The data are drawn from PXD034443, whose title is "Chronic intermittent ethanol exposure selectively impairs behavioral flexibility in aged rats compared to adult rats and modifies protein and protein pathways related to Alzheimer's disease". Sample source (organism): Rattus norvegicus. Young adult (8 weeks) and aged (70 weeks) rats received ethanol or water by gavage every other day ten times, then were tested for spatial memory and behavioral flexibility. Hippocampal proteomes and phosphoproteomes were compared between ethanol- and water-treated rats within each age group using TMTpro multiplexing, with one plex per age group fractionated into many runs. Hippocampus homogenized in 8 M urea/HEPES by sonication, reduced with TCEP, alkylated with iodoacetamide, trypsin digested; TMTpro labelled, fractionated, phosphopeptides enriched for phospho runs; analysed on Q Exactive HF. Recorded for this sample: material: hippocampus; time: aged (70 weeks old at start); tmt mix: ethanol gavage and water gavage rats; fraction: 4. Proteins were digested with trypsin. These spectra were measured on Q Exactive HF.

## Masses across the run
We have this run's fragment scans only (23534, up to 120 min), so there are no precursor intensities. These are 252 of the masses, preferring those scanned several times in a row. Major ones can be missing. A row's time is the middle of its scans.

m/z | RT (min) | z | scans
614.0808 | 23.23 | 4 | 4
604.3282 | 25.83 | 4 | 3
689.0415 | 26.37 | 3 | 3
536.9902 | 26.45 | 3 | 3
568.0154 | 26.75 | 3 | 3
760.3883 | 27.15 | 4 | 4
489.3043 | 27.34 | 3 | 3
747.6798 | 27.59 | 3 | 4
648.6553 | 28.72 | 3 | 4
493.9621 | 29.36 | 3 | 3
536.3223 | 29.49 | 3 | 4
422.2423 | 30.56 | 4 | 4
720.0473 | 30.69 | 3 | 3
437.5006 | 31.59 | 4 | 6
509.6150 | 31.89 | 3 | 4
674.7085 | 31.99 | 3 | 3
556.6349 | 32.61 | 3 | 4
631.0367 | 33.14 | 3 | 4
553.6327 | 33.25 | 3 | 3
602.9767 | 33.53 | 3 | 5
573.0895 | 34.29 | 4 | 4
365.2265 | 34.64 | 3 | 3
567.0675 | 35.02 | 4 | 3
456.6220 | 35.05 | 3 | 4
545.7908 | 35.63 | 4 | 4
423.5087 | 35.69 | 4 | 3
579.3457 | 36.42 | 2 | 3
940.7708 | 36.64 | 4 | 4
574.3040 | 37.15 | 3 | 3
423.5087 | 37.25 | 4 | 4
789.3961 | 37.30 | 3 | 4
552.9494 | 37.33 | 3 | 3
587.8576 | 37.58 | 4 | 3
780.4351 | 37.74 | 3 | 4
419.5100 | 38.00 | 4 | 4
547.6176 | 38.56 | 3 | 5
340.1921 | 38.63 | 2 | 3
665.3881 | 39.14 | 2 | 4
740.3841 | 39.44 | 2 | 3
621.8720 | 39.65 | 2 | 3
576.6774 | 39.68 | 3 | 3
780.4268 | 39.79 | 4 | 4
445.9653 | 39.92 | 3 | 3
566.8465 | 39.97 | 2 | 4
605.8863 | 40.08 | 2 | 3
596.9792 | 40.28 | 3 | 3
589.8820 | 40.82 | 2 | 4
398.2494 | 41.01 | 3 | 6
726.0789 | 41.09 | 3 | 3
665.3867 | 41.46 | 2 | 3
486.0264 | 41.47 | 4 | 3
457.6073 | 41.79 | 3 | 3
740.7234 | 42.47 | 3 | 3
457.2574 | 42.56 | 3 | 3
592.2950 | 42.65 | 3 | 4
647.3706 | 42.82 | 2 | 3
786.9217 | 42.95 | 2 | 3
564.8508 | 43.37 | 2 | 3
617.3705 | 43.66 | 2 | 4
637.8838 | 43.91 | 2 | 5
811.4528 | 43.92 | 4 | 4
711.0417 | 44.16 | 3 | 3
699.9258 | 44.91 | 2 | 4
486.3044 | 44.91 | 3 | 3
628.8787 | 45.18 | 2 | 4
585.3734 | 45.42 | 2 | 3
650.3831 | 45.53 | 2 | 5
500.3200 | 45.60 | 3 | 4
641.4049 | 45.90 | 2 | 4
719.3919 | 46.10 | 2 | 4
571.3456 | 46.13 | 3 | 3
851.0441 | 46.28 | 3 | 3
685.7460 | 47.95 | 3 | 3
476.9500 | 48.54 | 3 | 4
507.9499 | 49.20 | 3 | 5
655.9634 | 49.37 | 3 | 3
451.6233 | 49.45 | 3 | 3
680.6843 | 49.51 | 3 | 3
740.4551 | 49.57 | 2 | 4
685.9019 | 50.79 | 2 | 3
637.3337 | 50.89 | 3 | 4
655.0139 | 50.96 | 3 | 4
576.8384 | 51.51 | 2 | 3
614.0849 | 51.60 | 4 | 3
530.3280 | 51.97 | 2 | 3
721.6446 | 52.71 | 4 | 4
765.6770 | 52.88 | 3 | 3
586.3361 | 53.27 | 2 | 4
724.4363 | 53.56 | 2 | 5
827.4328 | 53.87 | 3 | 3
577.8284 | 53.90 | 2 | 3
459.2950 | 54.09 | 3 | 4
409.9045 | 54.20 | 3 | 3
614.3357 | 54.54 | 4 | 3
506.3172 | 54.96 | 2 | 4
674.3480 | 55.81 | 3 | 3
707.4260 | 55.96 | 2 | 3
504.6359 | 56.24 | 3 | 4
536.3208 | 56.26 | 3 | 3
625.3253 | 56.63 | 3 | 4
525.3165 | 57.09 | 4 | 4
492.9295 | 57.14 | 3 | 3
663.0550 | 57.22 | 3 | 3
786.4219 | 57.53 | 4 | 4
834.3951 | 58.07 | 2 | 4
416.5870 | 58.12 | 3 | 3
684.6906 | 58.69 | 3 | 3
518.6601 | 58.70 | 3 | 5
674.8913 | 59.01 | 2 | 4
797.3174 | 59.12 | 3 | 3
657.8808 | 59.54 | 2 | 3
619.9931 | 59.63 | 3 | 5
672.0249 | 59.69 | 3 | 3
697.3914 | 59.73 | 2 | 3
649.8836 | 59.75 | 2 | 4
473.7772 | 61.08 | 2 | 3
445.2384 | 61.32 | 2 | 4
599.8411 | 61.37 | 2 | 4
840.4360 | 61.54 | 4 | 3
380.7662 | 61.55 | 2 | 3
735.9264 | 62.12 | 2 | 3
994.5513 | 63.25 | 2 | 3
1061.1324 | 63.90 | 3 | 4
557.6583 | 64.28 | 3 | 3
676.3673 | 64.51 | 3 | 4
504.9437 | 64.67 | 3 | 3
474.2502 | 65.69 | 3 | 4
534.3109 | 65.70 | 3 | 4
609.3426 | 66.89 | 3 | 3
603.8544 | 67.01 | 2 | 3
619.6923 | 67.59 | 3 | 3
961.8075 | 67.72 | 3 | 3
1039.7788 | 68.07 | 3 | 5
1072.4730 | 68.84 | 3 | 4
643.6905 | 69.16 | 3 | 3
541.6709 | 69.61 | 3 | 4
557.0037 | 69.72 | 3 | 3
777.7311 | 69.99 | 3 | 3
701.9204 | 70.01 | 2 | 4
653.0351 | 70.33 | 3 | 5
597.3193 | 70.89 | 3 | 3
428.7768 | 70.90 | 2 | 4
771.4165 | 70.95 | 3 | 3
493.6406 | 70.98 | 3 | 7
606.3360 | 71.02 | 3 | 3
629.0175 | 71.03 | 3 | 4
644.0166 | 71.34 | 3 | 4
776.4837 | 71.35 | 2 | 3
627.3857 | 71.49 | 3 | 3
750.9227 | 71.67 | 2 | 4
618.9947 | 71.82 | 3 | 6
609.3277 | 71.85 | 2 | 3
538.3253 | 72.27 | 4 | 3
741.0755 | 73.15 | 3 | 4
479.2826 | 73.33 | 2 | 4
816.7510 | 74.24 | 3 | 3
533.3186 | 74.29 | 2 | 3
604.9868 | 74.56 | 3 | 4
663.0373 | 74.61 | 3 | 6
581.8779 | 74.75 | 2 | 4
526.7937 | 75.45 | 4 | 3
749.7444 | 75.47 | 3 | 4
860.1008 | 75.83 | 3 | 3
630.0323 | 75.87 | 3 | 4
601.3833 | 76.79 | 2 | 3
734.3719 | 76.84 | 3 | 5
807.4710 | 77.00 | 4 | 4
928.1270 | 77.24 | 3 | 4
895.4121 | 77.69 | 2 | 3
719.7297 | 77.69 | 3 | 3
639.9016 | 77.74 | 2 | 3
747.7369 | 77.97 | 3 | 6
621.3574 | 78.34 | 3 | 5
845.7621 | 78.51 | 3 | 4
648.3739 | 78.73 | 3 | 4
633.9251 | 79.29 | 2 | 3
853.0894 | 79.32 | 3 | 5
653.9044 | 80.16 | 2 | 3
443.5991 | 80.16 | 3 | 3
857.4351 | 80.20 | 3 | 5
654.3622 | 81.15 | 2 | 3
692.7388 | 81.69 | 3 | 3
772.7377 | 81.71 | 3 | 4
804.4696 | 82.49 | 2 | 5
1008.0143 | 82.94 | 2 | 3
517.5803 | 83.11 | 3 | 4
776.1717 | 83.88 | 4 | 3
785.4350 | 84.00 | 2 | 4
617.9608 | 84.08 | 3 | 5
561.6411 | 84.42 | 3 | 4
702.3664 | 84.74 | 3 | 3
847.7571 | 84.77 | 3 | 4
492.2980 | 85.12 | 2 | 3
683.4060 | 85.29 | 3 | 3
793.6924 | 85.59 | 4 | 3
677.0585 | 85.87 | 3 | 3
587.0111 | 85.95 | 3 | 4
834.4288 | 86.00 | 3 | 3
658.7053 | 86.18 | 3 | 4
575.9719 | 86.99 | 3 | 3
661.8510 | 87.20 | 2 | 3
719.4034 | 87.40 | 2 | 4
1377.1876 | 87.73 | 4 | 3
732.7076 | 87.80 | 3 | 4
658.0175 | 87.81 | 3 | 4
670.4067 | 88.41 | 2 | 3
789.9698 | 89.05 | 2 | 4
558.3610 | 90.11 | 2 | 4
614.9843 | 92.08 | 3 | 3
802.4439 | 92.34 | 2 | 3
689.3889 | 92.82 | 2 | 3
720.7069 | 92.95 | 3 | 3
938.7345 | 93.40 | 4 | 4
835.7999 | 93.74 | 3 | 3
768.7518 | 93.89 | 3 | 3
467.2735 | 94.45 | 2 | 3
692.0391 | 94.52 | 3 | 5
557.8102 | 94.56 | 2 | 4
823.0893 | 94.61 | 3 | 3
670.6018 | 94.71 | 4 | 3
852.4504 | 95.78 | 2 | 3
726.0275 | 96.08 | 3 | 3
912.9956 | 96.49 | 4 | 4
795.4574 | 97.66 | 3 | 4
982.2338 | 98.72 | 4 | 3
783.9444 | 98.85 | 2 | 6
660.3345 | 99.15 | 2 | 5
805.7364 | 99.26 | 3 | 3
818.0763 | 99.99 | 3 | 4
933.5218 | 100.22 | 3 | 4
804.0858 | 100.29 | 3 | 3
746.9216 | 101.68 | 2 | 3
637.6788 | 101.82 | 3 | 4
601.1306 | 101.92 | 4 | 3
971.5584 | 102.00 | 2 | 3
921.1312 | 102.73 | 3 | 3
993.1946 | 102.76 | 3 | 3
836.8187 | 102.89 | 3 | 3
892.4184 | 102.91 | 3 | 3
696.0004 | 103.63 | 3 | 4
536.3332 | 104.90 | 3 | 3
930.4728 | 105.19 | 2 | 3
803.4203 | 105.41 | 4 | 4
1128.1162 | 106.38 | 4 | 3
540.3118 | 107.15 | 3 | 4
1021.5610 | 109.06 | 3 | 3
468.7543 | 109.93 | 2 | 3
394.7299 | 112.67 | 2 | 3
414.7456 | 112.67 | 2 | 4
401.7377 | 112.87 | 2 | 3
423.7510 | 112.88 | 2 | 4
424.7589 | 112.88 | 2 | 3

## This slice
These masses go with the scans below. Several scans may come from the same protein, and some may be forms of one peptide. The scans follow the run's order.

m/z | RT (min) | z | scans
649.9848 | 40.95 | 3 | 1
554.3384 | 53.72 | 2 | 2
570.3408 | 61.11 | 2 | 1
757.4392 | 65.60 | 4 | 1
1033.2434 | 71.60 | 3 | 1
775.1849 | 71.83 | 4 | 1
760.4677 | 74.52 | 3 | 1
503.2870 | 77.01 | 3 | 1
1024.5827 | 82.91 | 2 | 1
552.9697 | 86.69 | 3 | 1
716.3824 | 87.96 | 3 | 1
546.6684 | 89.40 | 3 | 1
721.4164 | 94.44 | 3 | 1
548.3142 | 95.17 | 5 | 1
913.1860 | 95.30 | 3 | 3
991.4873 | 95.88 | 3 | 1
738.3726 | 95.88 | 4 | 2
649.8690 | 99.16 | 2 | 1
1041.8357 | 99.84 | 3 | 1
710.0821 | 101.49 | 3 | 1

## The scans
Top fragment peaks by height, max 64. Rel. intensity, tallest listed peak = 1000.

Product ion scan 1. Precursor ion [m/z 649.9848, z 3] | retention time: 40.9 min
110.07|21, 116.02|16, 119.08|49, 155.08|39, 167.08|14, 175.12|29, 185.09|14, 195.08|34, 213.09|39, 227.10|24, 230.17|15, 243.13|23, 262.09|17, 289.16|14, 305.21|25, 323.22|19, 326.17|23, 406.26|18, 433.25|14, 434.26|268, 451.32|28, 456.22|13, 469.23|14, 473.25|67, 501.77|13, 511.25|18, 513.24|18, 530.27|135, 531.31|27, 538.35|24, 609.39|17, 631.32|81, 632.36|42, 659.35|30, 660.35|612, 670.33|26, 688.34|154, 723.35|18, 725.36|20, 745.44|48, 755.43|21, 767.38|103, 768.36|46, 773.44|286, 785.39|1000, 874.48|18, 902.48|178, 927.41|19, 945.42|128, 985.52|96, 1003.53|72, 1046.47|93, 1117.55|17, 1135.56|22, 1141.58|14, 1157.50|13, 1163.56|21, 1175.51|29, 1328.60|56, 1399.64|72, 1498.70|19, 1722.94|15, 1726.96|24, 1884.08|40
Potential peptides:
1) [TMTpro]-EPEIETC[Carbamidomethyl]PGTGPSGGR (99%)
Peaks accounted for:
y9: 785.39
b3: 660.35
b4: 773.44
b1: 434.26
b5: 902.48
y8: 688.34
y6: 530.27
y10: 945.42
y9-18: 767.38
b6-18: 985.52
y11: 1046.47
y7: 631.32
b6: 1003.53
y5: 473.25
a4: 745.44
y9-17: 768.36
a3: 632.36
internal PG: 155.08
y1: 175.12
y12: 1175.51
b2: 531.31
y8-18: 670.33
intact tag: 305.21
internal PE: 227.10
internal EI: 243.13
a7: 1135.56
b7: 1163.56
b4-18: 755.43
y10-18: 927.41
a1: 406.26
y6-17: 513.24
a5: 874.48
internal TC[Carbamidomethyl]: 262.09
internal PEIE: 469.23
internal PS-18: 167.08
y3: 289.16
internal PS: 185.09
y5-17: 456.22
y12-18: 1157.50

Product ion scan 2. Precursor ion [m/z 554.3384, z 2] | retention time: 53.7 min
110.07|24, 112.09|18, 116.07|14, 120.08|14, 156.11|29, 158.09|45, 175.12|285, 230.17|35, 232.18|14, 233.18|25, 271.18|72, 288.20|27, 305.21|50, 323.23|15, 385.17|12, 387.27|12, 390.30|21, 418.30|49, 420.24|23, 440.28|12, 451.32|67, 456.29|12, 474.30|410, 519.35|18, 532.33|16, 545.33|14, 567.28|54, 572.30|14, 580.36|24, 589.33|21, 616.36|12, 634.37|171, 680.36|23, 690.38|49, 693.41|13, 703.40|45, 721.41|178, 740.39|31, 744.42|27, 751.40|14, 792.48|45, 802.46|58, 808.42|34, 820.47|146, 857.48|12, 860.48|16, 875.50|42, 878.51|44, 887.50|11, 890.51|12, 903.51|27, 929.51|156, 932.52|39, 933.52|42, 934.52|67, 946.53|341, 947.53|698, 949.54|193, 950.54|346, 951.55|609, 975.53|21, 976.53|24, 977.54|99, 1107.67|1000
Potential peptides:
1) [TMTpro]-LTDSVLR (99%)
Peaks accounted for:
p: 1107.67
y4: 474.30
y1: 175.12
b4: 721.41
b3: 634.37
b5: 820.47
y2-17: 271.18
b5-18: 802.46
intact tag: 305.21
b1: 418.30
y6: 690.38
y1-17: 158.09
a5: 792.48
b4-18: 703.40
y2: 288.20
y5: 589.33
a1: 390.30
immonium R-17: 112.09
b2: 519.35
p-18^2: 545.33
y5-17: 572.30
a4: 693.41
y4-18: 456.29
y3: 387.27
b3-18: 616.36

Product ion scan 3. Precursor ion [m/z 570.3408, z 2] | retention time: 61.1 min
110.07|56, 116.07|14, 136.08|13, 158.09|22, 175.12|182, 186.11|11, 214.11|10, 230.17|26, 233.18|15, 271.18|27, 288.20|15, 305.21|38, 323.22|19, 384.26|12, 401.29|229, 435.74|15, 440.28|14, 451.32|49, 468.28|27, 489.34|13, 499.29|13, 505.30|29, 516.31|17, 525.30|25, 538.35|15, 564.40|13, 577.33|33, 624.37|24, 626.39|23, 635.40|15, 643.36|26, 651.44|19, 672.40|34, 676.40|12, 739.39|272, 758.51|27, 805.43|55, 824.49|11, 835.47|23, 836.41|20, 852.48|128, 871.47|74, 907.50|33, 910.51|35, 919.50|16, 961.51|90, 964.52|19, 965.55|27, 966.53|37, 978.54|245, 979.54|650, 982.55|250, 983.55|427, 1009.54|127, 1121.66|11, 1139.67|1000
Potential peptides:
1) [TMTpro]-YGVDLIR (99%)
Peaks accounted for:
p: 1139.67
b4: 739.39
y3: 401.29
y1: 175.12
b5: 852.48
intact tag: 305.21
y6: 672.40
y2-17: 271.18
b1: 468.28
b2: 525.30
b3: 624.37
y1-17: 158.09
y4: 516.31
y2: 288.20
a1: 440.28
immonium Y: 136.08
y4-17: 499.29
y3-17: 384.26
a5: 824.49

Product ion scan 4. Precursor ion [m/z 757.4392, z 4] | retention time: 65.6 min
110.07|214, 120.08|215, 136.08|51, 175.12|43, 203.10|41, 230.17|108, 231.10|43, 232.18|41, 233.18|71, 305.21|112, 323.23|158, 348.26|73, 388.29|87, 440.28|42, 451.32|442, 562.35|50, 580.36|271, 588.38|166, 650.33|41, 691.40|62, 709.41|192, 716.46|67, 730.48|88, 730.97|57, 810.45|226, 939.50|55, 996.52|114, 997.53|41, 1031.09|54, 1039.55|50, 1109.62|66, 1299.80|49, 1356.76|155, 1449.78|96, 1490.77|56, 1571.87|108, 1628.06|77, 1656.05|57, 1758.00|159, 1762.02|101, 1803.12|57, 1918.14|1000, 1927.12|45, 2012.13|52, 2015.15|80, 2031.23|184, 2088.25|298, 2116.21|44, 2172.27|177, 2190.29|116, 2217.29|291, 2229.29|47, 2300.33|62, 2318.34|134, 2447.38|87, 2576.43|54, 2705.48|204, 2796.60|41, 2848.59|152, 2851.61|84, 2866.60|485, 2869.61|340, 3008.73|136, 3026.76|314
Potential peptides:
1) [TMTpro]-QRPEVIK[TMTpro]PVFDLGETEEK[TMTpro] (99%)
Peaks accounted for:
b11: 1918.14
y1: 451.32
b13: 2088.25
b14: 2217.29
y2: 580.36
y4: 810.45
immonium F: 120.08
y3: 709.41
b12: 2031.23
b15: 2318.34
y6: 996.52
intact tag: 305.21
b16: 2447.38
a9: 1628.06
b15-18: 2300.33
y3-18: 691.40
b10: 1803.12
b9: 1656.05
y5: 939.50
b17: 2576.43
y2-18: 562.35
internal ET: 231.10
internal ET-28: 203.10

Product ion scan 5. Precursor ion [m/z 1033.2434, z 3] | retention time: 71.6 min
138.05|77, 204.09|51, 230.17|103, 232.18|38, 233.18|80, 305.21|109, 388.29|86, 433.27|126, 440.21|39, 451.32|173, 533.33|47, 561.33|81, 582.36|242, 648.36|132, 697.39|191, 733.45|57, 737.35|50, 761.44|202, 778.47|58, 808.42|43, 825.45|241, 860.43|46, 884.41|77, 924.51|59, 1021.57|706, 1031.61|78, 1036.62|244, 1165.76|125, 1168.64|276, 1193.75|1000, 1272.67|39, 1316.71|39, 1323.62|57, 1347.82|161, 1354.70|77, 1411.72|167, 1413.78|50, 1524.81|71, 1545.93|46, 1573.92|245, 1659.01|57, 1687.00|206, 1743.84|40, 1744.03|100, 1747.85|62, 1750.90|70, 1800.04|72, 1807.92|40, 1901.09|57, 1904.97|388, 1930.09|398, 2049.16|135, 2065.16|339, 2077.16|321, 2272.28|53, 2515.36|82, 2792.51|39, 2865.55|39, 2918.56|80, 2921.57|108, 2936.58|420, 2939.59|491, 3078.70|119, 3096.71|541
Potential peptides:
1) [TMTpro]-QQSIK[TMTpro]PGPELGGEFPVQDMK[TMTpro] (99%)
Peaks accounted for:
b5: 1193.75
y6: 1021.57
b13: 1930.09
y15: 1904.97
b14: 2077.16
y7: 1168.64
b9: 1573.92
y2: 582.36
y4: 825.45
b10: 1687.00
b4: 761.44
y3: 697.39
y1: 451.32
y10: 1411.72
b7: 1347.82
a14: 2049.16
b3: 648.36
b1: 433.27
a5: 1165.76
intact tag: 305.21
b11: 1744.03
b2: 561.33
y9: 1354.70
y11: 1524.81
y13: 1750.90
y5: 924.51
a4: 733.45
a10: 1659.01
a9: 1545.93
y4-17: 808.42
y14: 1807.92
internal PVQD: 440.21

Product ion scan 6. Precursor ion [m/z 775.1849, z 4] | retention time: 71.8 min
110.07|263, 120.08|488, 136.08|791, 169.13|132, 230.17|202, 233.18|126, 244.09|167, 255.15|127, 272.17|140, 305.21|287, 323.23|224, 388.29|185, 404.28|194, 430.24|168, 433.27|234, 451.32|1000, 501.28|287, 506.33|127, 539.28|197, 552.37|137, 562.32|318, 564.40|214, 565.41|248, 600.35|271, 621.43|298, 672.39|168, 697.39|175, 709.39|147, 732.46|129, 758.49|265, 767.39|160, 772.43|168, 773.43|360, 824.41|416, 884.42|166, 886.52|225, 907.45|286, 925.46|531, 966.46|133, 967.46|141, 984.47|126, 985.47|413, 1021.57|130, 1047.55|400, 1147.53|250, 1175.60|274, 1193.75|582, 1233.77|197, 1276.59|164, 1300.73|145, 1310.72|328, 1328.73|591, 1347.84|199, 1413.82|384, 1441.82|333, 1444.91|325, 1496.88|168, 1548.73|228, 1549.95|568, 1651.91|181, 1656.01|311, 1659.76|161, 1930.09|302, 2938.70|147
Same neutral mass as scan 5, at another charge and at about the same time. Recurring here: that scan's b1, b5, b13, y1, y3 and y6.
Potential peptides:
1) [TMTpro]-QQSIK[TMTpro]PGPELGGEFPVQDMK[TMTpro] (90%)
Peaks accounted for:
y1: 451.32
b5: 1193.75
immonium F: 120.08
b13: 1930.09
intact tag: 305.21
b1: 433.27
y3: 697.39
y6: 1021.57
Likely interfering peptide: [TMTpro]-SM[Oxidation]IDDTYQC[Carbamidomethyl]LTAVAGTPR, charge 3, m/z 773.71; its peaks: y2 272.17, y4 430.24, y5 501.28, b2 539.28, y6 600.35, b4 767.39, y8 772.43

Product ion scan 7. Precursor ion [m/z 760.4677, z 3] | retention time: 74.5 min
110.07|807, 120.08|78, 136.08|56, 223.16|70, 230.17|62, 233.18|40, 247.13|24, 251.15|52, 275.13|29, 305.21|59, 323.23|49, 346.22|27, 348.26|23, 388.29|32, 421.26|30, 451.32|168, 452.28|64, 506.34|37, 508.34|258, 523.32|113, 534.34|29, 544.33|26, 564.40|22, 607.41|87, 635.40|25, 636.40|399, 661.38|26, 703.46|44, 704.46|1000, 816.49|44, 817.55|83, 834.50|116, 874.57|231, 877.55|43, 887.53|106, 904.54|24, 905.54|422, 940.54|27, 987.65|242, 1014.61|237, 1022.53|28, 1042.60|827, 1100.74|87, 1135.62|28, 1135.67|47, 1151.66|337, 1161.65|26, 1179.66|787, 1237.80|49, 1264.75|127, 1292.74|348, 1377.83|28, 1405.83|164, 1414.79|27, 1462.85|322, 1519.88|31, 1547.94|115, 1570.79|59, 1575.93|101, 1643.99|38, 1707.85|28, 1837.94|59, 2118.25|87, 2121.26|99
Potential peptides:
1) [TMTpro]-FALPTAHHILGLPVGK[TMTpro] (99%)
Peaks accounted for:
y4: 704.46
b7: 1042.60
immonium H: 110.07
b8: 1179.66
b6: 905.54
b3: 636.40
b9: 1292.74
a8: 1151.66
b11: 1462.85
y2: 508.34
y7: 987.65
a7: 1014.61
y6: 874.57
y1: 451.32
b10: 1405.83
a9: 1264.75
b5: 834.50
a12: 1547.94
b2: 523.32
b6-18: 887.53
b12: 1575.93
y3: 607.41
y8: 1100.74
y5: 817.55
immonium F: 120.08
internal HI-28: 223.16
b1: 452.28
intact tag: 305.21
internal HI: 251.15
y9: 1237.80
b5-18: 816.49
a6: 877.55
y13: 1643.99
internal HILG: 421.26
internal HH: 275.13
a10: 1377.83
b8-18: 1161.65
internal HH-28: 247.13

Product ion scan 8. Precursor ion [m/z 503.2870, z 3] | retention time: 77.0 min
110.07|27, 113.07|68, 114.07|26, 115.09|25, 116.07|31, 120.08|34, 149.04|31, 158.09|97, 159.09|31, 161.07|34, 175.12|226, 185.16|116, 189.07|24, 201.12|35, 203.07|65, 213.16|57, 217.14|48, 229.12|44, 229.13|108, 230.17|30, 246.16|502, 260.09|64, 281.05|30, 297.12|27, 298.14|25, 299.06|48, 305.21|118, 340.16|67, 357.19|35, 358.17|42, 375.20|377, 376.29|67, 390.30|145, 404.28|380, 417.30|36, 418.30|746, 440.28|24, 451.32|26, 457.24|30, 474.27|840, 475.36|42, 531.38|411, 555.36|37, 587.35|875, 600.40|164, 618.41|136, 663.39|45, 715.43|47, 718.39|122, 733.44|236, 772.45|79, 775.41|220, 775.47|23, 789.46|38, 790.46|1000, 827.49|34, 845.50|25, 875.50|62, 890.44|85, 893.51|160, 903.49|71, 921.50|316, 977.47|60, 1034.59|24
Potential peptides:
1) [TMTpro]-LLSDGMLVEAR (99%)
Peaks accounted for:
b5: 790.46
y5: 587.35
y4: 474.27
b1: 418.30
y2: 246.16
b2: 531.38
y3: 375.20
b6: 921.50
b4: 733.44
y1: 175.12
y7: 775.41
b3-18: 600.40
a6: 893.51
a1: 390.30
b3: 618.41
y6: 718.39
intact tag: 305.21
internal LV-28: 185.16
y2-17: 229.13
y1-17: 158.09
y8: 890.44
b5-18: 772.45
b6-18: 903.49
internal SD: 203.07
internal SDG: 260.09
y9: 977.47
internal LV: 213.16
b4-18: 715.43
internal VE: 229.12
y3-17: 358.17
y3-18: 357.19
internal LS: 201.12
internal GM-28: 161.07
y4-17: 457.24
b7: 1034.59
internal GM: 189.07

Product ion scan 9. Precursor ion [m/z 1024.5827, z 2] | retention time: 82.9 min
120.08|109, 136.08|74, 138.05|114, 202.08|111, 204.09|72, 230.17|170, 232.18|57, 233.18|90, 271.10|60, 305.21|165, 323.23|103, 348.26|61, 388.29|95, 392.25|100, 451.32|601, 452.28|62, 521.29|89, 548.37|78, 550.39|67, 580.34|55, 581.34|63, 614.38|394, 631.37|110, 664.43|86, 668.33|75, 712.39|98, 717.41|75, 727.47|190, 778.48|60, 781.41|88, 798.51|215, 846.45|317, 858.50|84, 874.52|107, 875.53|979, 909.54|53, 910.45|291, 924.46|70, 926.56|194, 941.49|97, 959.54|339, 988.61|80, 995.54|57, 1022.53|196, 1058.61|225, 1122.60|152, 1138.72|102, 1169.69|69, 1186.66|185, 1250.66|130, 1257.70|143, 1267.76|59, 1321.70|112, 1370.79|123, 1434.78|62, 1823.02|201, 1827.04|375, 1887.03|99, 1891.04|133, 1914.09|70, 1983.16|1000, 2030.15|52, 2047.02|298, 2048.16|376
Potential peptides:
1) [TMTpro]-SEM[Oxidation]LEIVQAIYK[TMTpro] (99%)
Peaks accounted for:
y1: 451.32
y2: 614.38
p: 2048.16
b6-64: 959.54
b5-64: 846.45
b5: 910.45
b7-64: 1058.61
y4: 798.51
y5: 926.56
y3: 727.47
b8-64: 1186.66
intact tag: 305.21
b7: 1122.60
b9-64: 1257.70
b8: 1250.66
b10-64: 1370.79
b9: 1321.70
y7: 1138.72
b1: 392.25
b2: 521.29
b4: 781.41
b4-64: 717.41
b3: 668.33
immonium Y: 136.08
b10: 1434.78
y8: 1267.76
y5-17: 909.54

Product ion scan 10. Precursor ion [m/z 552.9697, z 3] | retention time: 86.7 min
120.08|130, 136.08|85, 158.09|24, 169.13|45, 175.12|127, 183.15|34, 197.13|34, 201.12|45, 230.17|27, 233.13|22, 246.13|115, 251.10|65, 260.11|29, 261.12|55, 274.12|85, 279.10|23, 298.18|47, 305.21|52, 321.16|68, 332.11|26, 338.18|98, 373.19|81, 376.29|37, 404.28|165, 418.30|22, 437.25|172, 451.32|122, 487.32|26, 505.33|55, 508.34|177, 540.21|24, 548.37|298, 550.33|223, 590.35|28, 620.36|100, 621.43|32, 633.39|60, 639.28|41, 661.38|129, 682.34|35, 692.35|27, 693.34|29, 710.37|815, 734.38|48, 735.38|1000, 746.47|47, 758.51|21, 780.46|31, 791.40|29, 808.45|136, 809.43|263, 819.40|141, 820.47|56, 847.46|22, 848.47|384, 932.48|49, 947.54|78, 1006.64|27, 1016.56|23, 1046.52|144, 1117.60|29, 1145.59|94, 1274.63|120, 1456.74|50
Potential peptides:
1) [TMTpro]-VTDDLVC[Carbamidomethyl]LVYR (99%)
Peaks accounted for:
b4: 735.38
y5: 710.37
b5: 848.47
y6: 809.43
y4: 550.33
y3: 437.25
b1: 404.28
y1: 175.12
internal C[Carbamidomethyl]L-28: 246.13
b3: 620.36
y2: 338.18
immonium Y: 136.08
internal C[Carbamidomethyl]L: 274.12
internal LVC[Carbamidomethyl]: 373.19
b6: 947.54
y2-17: 321.16
a5: 820.47
b2: 505.33
intact tag: 305.21
a1: 376.29
internal VC[Carbamidomethyl]: 260.11
y5-17: 693.34
b2-18: 487.32
internal TDD: 332.11
y1-17: 158.09

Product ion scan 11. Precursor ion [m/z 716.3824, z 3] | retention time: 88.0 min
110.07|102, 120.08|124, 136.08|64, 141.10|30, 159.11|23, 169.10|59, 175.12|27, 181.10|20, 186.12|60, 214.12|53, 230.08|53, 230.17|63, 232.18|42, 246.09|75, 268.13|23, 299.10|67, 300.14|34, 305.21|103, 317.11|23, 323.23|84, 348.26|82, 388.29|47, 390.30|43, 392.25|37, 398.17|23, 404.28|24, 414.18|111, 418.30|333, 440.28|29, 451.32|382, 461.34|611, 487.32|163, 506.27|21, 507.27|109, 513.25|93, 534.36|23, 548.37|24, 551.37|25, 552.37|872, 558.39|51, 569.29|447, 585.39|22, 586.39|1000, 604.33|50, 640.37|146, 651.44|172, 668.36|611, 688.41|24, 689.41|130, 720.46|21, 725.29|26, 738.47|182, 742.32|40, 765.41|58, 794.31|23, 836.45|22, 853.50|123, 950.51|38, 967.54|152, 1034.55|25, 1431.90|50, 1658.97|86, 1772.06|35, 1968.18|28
Potential peptides:
1) [TMTpro]-LC[Trioxidation]VPAMNVNDSVTK[TMTpro] (90%)
Peaks accounted for:
y2: 552.37
b3: 668.36
b2: 569.29
y1: 451.32
b1: 418.30
y4: 738.47
y3: 651.44
y6: 967.54
a3: 640.37
y5: 853.50
internal PAMN: 414.18
intact tag: 305.21
internal PAMNV: 513.25
internal MN: 246.09
internal NDS-18: 299.10
internal NV-28: 186.12
internal PA: 169.10
b4: 765.41
internal NV: 214.12
internal ND: 230.08
a1: 390.30
y6-17: 950.51
internal PAM: 300.14
internal PA-28: 141.10
y2-18: 534.36
internal NDS: 317.11
b5: 836.45
y4-18: 720.46

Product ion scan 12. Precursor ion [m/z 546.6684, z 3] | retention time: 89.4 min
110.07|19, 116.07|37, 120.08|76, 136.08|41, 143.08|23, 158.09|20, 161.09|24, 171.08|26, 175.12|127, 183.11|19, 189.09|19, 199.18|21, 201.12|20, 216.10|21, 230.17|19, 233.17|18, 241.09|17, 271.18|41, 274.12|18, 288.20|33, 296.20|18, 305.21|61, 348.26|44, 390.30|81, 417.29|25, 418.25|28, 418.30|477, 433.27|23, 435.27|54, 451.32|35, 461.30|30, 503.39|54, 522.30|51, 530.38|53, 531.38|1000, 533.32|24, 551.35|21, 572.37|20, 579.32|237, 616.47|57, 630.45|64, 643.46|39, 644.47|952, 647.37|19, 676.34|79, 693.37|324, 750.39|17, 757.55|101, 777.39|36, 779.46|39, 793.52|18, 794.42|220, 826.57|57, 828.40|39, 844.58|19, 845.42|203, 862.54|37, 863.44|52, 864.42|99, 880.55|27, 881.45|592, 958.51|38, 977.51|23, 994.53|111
Potential peptides:
1) [TMTpro]-LILISTNGSFIR (99%)
Peaks accounted for:
b2: 531.38
b3: 644.47
y8: 881.45
b1: 418.30
y6: 693.37
y5: 579.32
y7: 794.42
y1: 175.12
y9: 994.53
b4: 757.55
y8-17: 864.42
a1: 390.30
y6-17: 676.34
immonium F: 120.08
intact tag: 305.21
b5-18: 826.57
a3: 616.47
a2: 503.39
y3: 435.27
y8-18: 863.44
y4: 522.30
y2-17: 271.18
y7-17: 777.39
y2: 288.20
y3-17: 418.25
internal ST-18: 171.08
internal ST-28: 161.09
y9-17: 977.51
internal TN: 216.10
internal IS: 201.12
y1-17: 158.09
internal ST: 189.09
b5: 844.58
internal IS-18: 183.11

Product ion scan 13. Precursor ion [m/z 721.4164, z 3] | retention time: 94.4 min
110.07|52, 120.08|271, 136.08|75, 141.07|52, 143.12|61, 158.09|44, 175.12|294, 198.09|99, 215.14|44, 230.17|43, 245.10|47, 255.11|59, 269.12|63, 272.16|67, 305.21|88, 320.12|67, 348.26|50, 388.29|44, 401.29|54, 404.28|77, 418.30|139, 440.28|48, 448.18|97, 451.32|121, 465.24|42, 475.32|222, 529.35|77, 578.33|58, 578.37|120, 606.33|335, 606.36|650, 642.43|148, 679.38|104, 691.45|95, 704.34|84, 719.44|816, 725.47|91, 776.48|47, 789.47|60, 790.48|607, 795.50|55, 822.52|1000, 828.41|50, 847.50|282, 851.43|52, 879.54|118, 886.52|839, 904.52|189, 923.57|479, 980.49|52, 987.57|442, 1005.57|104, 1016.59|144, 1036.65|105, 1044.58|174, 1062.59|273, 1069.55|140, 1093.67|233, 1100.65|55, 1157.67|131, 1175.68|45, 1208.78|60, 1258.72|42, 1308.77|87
Potential peptides:
1) [TMTpro]-LGMIAGGTGITPM[Oxidation]LQLIR (99%)
Peaks accounted for:
y7-64: 822.52
y7: 886.52
b4: 719.44
b3: 606.36
b5: 790.48
y8-64: 923.57
y8: 987.57
y1: 175.12
b6: 847.50
b9: 1062.59
y10-64: 1093.67
b2: 475.32
b7: 904.52
b9-18: 1044.58
y5: 642.43
b1: 418.30
y10: 1157.67
a3: 578.37
y9-64: 1036.65
b8: 1005.57
a4: 691.45
y6-64: 725.47
intact tag: 305.21
y13-64: 1308.77
y4: 529.35
internal TGI: 272.16
y6: 789.47
y9: 1100.65
y3: 401.29
internal PM[Oxidation]: 245.10
b10: 1175.68
internal IT: 215.14
y1-17: 158.09
y11: 1258.72

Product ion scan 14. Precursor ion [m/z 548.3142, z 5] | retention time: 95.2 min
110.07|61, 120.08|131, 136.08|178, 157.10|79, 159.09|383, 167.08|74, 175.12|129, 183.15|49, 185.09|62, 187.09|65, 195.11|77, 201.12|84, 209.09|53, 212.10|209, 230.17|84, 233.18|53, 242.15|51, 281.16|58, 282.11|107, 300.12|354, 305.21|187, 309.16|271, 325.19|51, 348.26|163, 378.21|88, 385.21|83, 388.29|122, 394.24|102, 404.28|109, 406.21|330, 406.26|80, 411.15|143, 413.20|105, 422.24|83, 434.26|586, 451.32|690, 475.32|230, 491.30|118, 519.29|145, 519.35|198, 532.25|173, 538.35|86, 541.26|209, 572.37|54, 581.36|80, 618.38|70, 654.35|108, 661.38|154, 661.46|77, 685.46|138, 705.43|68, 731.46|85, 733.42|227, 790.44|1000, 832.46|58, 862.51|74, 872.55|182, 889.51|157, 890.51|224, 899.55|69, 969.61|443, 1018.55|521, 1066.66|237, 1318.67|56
Potential peptides:
1) [TMTpro]-EIWGVEPSDLQIPPPNLPK[TMTpro] (99%)
Peaks accounted for:
b4: 790.44
y1: 451.32
b1: 434.26
b6: 1018.55
y6: 969.61
immonium W: 159.09
internal PSD: 300.12
internal PPPN: 406.21
internal PPN: 309.16
y7: 1066.66
b3: 733.42
internal PN: 212.10
internal PSDLQ: 541.26
a2: 519.35
intact tag: 305.21
y5: 872.55
b5: 889.51
internal PPPNL: 519.29
internal PSDLQI: 654.35
internal PSD-18: 282.11
internal VEPS: 413.20
internal PPNL: 422.24
a1: 406.26
internal GV: 157.10
internal PP: 195.11
y3: 661.46
internal PS-18: 167.08
a3: 705.43
internal PS: 185.09
internal LQ: 242.15
internal PNL: 325.19

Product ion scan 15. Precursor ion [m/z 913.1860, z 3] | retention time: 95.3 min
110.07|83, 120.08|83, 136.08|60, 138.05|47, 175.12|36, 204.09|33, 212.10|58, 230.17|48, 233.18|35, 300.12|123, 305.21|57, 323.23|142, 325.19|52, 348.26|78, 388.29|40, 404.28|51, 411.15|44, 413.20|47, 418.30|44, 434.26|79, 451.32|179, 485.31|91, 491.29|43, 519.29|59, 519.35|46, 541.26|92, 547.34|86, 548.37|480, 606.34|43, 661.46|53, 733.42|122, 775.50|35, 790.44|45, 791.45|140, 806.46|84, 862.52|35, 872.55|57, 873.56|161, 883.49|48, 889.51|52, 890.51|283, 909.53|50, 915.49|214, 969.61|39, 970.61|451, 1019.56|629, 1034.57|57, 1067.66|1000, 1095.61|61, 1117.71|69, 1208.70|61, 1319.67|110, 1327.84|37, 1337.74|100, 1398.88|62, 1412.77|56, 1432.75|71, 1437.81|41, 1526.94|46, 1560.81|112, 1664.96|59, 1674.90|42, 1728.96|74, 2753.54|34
The same neutral mass as scan 14, in a different charge state and at about the same time. Shared peaks include scan 14's b1, b3, b4, b5, y1, y3, y5 and y6.
Potential peptides:
1) [TMTpro]-EIWGVEPSDLQIPPPNLPK[TMTpro] (99%)
Peaks accounted for:
y2: 548.37
y1: 451.32
b3: 733.42
y6^2: 485.31
b2: 547.34
b1: 434.26
y5: 872.55
intact tag: 305.21
y3: 661.46
b5: 889.51
a2: 519.35
b4: 790.44
y6: 969.61
y4: 775.50

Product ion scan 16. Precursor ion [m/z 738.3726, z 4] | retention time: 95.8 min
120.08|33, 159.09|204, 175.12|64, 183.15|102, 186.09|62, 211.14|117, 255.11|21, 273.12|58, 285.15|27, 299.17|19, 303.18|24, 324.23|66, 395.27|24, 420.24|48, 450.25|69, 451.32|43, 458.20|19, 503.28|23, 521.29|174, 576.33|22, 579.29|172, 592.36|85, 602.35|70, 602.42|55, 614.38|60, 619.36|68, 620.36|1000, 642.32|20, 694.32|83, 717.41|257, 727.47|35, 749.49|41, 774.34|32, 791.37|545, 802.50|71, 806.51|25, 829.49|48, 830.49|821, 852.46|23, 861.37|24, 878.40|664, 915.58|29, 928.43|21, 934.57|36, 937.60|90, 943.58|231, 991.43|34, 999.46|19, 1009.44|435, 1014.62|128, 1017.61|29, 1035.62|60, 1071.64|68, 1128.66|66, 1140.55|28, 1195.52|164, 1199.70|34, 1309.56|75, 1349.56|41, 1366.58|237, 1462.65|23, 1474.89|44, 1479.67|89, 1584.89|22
Potential peptides:
1) [TMTpro]-DTVPLLAGGASGQLGNWMSPDEFQR (99%)
Peaks accounted for:
b3: 620.36
b5: 830.49
y7: 878.40
y6: 791.37
y8: 1009.44
b4: 717.41
y11: 1366.58
b6: 943.58
immonium W: 159.09
b2: 521.29
y4: 579.29
y9: 1195.52
b7: 1014.62
internal PL: 211.14
internal PL-28: 183.15
y12: 1479.67
a3: 592.36
y5: 694.32
y10: 1309.56
a5: 802.50
b3-18: 602.35
y3: 450.25
b8: 1071.64
internal PLL: 324.23
b9: 1128.66
y1: 175.12
internal GQ: 186.09
internal SGQ: 273.12
b1: 420.24
y11-17: 1349.56
y8-18: 991.43
b10: 1199.70
immonium F: 120.08
y6-17: 774.34
a6: 915.58
y7-17: 861.37
internal PLLA: 395.27
y2: 303.18
y12-17: 1462.65
b2-18: 503.28
b14: 1584.89
internal SGQ-18: 255.11
internal GQL: 299.17

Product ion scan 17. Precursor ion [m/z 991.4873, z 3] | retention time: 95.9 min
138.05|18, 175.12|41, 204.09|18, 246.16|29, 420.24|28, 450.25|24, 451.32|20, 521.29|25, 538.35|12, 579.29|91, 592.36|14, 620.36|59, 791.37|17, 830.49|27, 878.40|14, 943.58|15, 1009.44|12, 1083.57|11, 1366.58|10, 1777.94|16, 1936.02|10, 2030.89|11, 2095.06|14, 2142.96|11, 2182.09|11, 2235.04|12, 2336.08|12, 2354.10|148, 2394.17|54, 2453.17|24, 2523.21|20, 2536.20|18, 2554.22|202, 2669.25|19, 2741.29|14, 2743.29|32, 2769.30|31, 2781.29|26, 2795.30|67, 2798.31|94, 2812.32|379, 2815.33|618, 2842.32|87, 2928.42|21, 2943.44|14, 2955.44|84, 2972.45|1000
Potential peptides: not identified

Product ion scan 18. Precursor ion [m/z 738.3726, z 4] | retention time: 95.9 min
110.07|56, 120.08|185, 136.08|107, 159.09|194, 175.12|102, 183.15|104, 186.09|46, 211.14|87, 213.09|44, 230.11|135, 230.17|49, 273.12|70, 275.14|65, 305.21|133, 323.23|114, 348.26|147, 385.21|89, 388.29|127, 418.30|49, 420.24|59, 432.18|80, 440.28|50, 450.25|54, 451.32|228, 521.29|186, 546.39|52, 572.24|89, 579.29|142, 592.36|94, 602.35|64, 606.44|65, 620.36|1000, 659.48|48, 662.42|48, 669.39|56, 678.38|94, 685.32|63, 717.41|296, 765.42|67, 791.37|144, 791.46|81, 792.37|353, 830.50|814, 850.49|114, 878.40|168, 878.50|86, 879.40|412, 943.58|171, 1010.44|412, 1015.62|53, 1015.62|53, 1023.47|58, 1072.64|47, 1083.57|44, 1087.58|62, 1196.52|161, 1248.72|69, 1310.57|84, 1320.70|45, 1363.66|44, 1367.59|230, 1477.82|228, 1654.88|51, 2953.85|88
The same precursor as scan 16 and at about the same time. Shared peaks include that scan's b4, b5, b6, y1, y3, y4, y6 and y7.
Potential peptides:
1) [TMTpro]-DTVPLLAGGASGQLGNWMSPDEFQR (90%)
Peaks accounted for:
b3: 620.36
b5: 830.50
b4: 717.41
immonium W: 159.09
b2: 521.29
immonium F: 120.08
b6: 943.58
y7: 878.40
y6: 791.37
y4: 579.29
intact tag: 305.21
internal PL-28: 183.15
y1: 175.12
a3: 592.36
internal PL: 211.14
internal SGQ: 273.12
b3-18: 602.35
b1: 420.24
y3: 450.25
internal GQ: 186.09
internal PD: 213.09

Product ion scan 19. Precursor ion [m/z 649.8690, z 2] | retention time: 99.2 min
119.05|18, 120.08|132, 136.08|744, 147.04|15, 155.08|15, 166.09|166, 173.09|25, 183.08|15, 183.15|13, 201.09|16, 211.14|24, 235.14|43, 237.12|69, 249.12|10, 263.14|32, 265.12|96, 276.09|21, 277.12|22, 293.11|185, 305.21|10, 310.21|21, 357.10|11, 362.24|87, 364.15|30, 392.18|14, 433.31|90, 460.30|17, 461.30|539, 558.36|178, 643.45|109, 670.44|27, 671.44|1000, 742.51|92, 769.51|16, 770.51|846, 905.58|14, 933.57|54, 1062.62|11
Potential peptides:
1) [TMTpro]-GVPLVYEAF (99%)
Peaks accounted for:
b4: 671.44
b5: 770.51
immonium Y: 136.08
b2: 461.30
internal YE: 293.11
b3: 558.36
y1: 166.09
immonium F: 120.08
a4: 643.45
internal YE-28: 265.12
a5: 742.51
a2: 433.31
b1: 362.24
y2: 237.12
b6: 933.57
internal VY-28: 235.14
internal VY: 263.14
internal YEA: 364.15
internal EA-28: 173.09
internal PL: 211.14
internal VPL: 310.21
internal EA: 201.09
internal EA-18: 183.08
a6: 905.58
internal VYE: 392.18
internal PL-28: 183.15
b7: 1062.62
intact tag: 305.21

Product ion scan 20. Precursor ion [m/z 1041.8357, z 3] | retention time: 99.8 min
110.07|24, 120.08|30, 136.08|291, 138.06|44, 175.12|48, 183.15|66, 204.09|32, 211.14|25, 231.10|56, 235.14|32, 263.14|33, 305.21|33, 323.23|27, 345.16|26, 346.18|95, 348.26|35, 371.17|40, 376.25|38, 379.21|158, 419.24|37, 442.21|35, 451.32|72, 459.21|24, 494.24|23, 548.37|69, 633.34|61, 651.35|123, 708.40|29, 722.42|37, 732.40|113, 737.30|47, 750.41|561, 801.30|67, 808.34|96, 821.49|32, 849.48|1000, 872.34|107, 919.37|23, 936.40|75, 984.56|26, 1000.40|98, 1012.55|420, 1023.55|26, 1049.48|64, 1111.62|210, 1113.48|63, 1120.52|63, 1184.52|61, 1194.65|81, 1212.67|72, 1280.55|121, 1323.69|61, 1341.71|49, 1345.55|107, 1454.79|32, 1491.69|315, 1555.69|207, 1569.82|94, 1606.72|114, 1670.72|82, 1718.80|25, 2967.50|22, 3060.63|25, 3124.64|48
Potential peptides:
1) [TMTpro]-AMGSVVYVTEIDPIC[Carbamidomethyl]ALQAC[Carbamidomethyl]M[Oxidation]DGFR (99%)
Peaks accounted for:
b6: 849.48
b5: 750.41
b7: 1012.55
immonium Y: 136.08
b8: 1111.62
y3: 379.21
b4: 651.35
y11-64: 1280.55
b5-18: 732.40
y7: 872.34
y8: 1000.40
y7-64: 808.34
b12: 1569.82
b9-18: 1194.65
y8-64: 936.40
b9: 1212.67
y6: 801.30
internal PI-28: 183.15
y9-64: 1049.48
y9: 1113.48
y10-64: 1120.52
y10: 1184.52
b10-18: 1323.69
b4-18: 633.34
internal TE: 231.10
b10: 1341.71
y1: 175.12
y6-64: 737.30
internal PIC[Carbamidomethyl]: 371.17
b1: 376.25
a5: 722.42
a1: 348.26
internal PIC[Carbamidomethyl]A: 442.21
intact tag: 305.21
internal VY: 263.14
a6: 821.49
b11: 1454.79
internal VY-28: 235.14
immonium F: 120.08
internal IC[Carbamidomethyl]A: 345.16
a7: 984.56
y15-64: 1718.80
internal PI: 211.14
internal TEID: 459.21
y4: 494.24

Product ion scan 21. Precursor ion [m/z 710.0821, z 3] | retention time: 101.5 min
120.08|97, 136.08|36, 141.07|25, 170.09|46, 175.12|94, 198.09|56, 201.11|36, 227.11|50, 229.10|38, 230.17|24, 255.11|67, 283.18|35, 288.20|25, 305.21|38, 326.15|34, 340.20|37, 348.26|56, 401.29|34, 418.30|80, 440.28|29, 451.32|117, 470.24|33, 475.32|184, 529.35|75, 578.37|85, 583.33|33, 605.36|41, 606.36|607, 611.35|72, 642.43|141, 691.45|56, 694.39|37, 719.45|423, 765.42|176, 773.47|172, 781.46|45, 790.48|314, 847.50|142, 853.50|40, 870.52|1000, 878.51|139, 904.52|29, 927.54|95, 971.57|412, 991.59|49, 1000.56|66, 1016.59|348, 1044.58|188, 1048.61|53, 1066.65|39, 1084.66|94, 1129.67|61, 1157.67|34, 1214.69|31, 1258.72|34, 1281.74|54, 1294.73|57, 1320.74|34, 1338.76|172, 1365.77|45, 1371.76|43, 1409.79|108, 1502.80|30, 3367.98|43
Relative to scan 13, the neutral mass is about 34.00 Da lighter. Recurring here: scan 13's b4, b5, b6, b7, y1, y3, y4 and y5.
Potential peptides:
1) [TMTpro]-LGMIAGGT[Dehydrated]GITPMLQLIR (90%)
Peaks accounted for:
y7: 870.52
b3: 606.36
b4: 719.45
y8: 971.57
a9: 1016.59
b5: 790.48
b9: 1044.58
b2: 475.32
y13: 1338.76
y6: 773.47
b6: 847.50
y5: 642.43
y14: 1409.79
y1: 175.12
y9: 1084.66
a3: 578.37
b1: 418.30
y4: 529.35
internal GGT[Dehydrated]G: 255.11
a10: 1129.67
internal GGT[Dehydrated]: 198.09
a4: 691.45
y12: 1281.74
y7-17: 853.50
y9-18: 1066.65
intact tag: 305.21
internal PM: 229.10
internal PM-28: 201.11
y3: 401.29
y13-18: 1320.74
b10: 1157.67
b11: 1258.72
internal PMLQ: 470.24
internal PMLQL: 583.33
b7: 904.52
y2: 288.20
internal GT[Dehydrated]: 141.07

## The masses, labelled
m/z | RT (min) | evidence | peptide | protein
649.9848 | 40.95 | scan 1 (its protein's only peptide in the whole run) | [TMTpro]-EPEIETC[Carbamidomethyl]PGTGPSGGR | Cnst (rests on one peptide)
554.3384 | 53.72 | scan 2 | [TMTpro]-LTDSVLR | Wdr82
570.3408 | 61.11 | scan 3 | [TMTpro]-YGVDLIR | Wdr82
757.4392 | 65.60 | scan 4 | [TMTpro]-QRPEVIK[TMTpro]PVFDLGETEEK[TMTpro] | a variant or close relative of Madd
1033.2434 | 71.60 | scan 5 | [TMTpro]-QQSIK[TMTpro]PGPELGGEFPVQDMK[TMTpro] | Madd
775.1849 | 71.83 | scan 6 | [TMTpro]-QQSIK[TMTpro]PGPELGGEFPVQDMK[TMTpro] | Madd
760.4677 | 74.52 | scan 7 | [TMTpro]-FALPTAHHILGLPVGK[TMTpro] | Cyb5r1
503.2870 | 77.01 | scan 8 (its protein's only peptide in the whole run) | [TMTpro]-LLSDGMLVEAR | Hdac11 (rests on one peptide)
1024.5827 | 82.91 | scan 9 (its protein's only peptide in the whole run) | [TMTpro]-SEM[Oxidation]LEIVQAIYK[TMTpro] | Hpcal1 (rests on one peptide)
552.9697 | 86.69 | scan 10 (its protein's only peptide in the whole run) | [TMTpro]-VTDDLVC[Carbamidomethyl]LVYR | Srp9 (rests on one peptide)
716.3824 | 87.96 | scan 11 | [TMTpro]-LC[Trioxidation]VPAMNVNDSVTK[TMTpro] | Ahcyl2
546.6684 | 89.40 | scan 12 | [TMTpro]-LILISTNGSFIR | Wdr82
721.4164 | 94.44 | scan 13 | [TMTpro]-LGMIAGGTGITPM[Oxidation]LQLIR | Cyb5r1 (or a close relative)
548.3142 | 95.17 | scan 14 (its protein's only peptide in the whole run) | [TMTpro]-EIWGVEPSDLQIPPPNLPK[TMTpro] | Pygb (rests on one peptide)
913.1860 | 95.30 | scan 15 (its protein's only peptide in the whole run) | [TMTpro]-EIWGVEPSDLQIPPPNLPK[TMTpro] | Pygb (rests on one peptide)
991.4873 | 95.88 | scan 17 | no label | -
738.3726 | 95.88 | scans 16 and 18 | [TMTpro]-DTVPLLAGGASGQLGNWMSPDEFQR | Pck2
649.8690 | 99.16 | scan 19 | [TMTpro]-GVPLVYEAF | Pck2
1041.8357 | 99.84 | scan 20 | [TMTpro]-AMGSVVYVTEIDPIC[Carbamidomethyl]ALQAC[Carbamidomethyl]M[Oxidation]DGFR | Ahcyl2
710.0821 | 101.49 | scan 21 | [TMTpro]-LGMIAGGT[Dehydrated]GITPMLQLIR | Cyb5r1 (or a close relative)

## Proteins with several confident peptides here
- Scans 2, 3 and 12: 3 peptides of WD repeat-containing protein 82 (Wdr82, M0R565). These scans cover residues 3-9, 64-70 and 208-219 of its 314 residues.
- Scans 4, 5 and 6: 2 peptides of MAP kinase-activating death domain protein (Madd, O08873) or of its close relatives.
- Scans 7, 13 and 21: 2 peptides of NADH-cytochrome b5 reductase 1 (Cyb5r1, Q5EB81). These scans cover residues 66-81 and 179-196 of its 305 residues. 1 of the peptides could also come from a close relative.
- Scans 11 and 20: 2 peptides of Adenosylhomocysteinase-like 2 (Ahcyl2, A0A8I6ABA9). These scans cover residues 390-403 and 451-475 of its 649 residues.
- Scans 16, 18 and 19: 2 peptides of Phosphoenolpyruvate carboxykinase [GTP], mitochondrial (Pck2, F1LQJ7). These scans cover residues 145-169 and 485-493 of its 667 residues.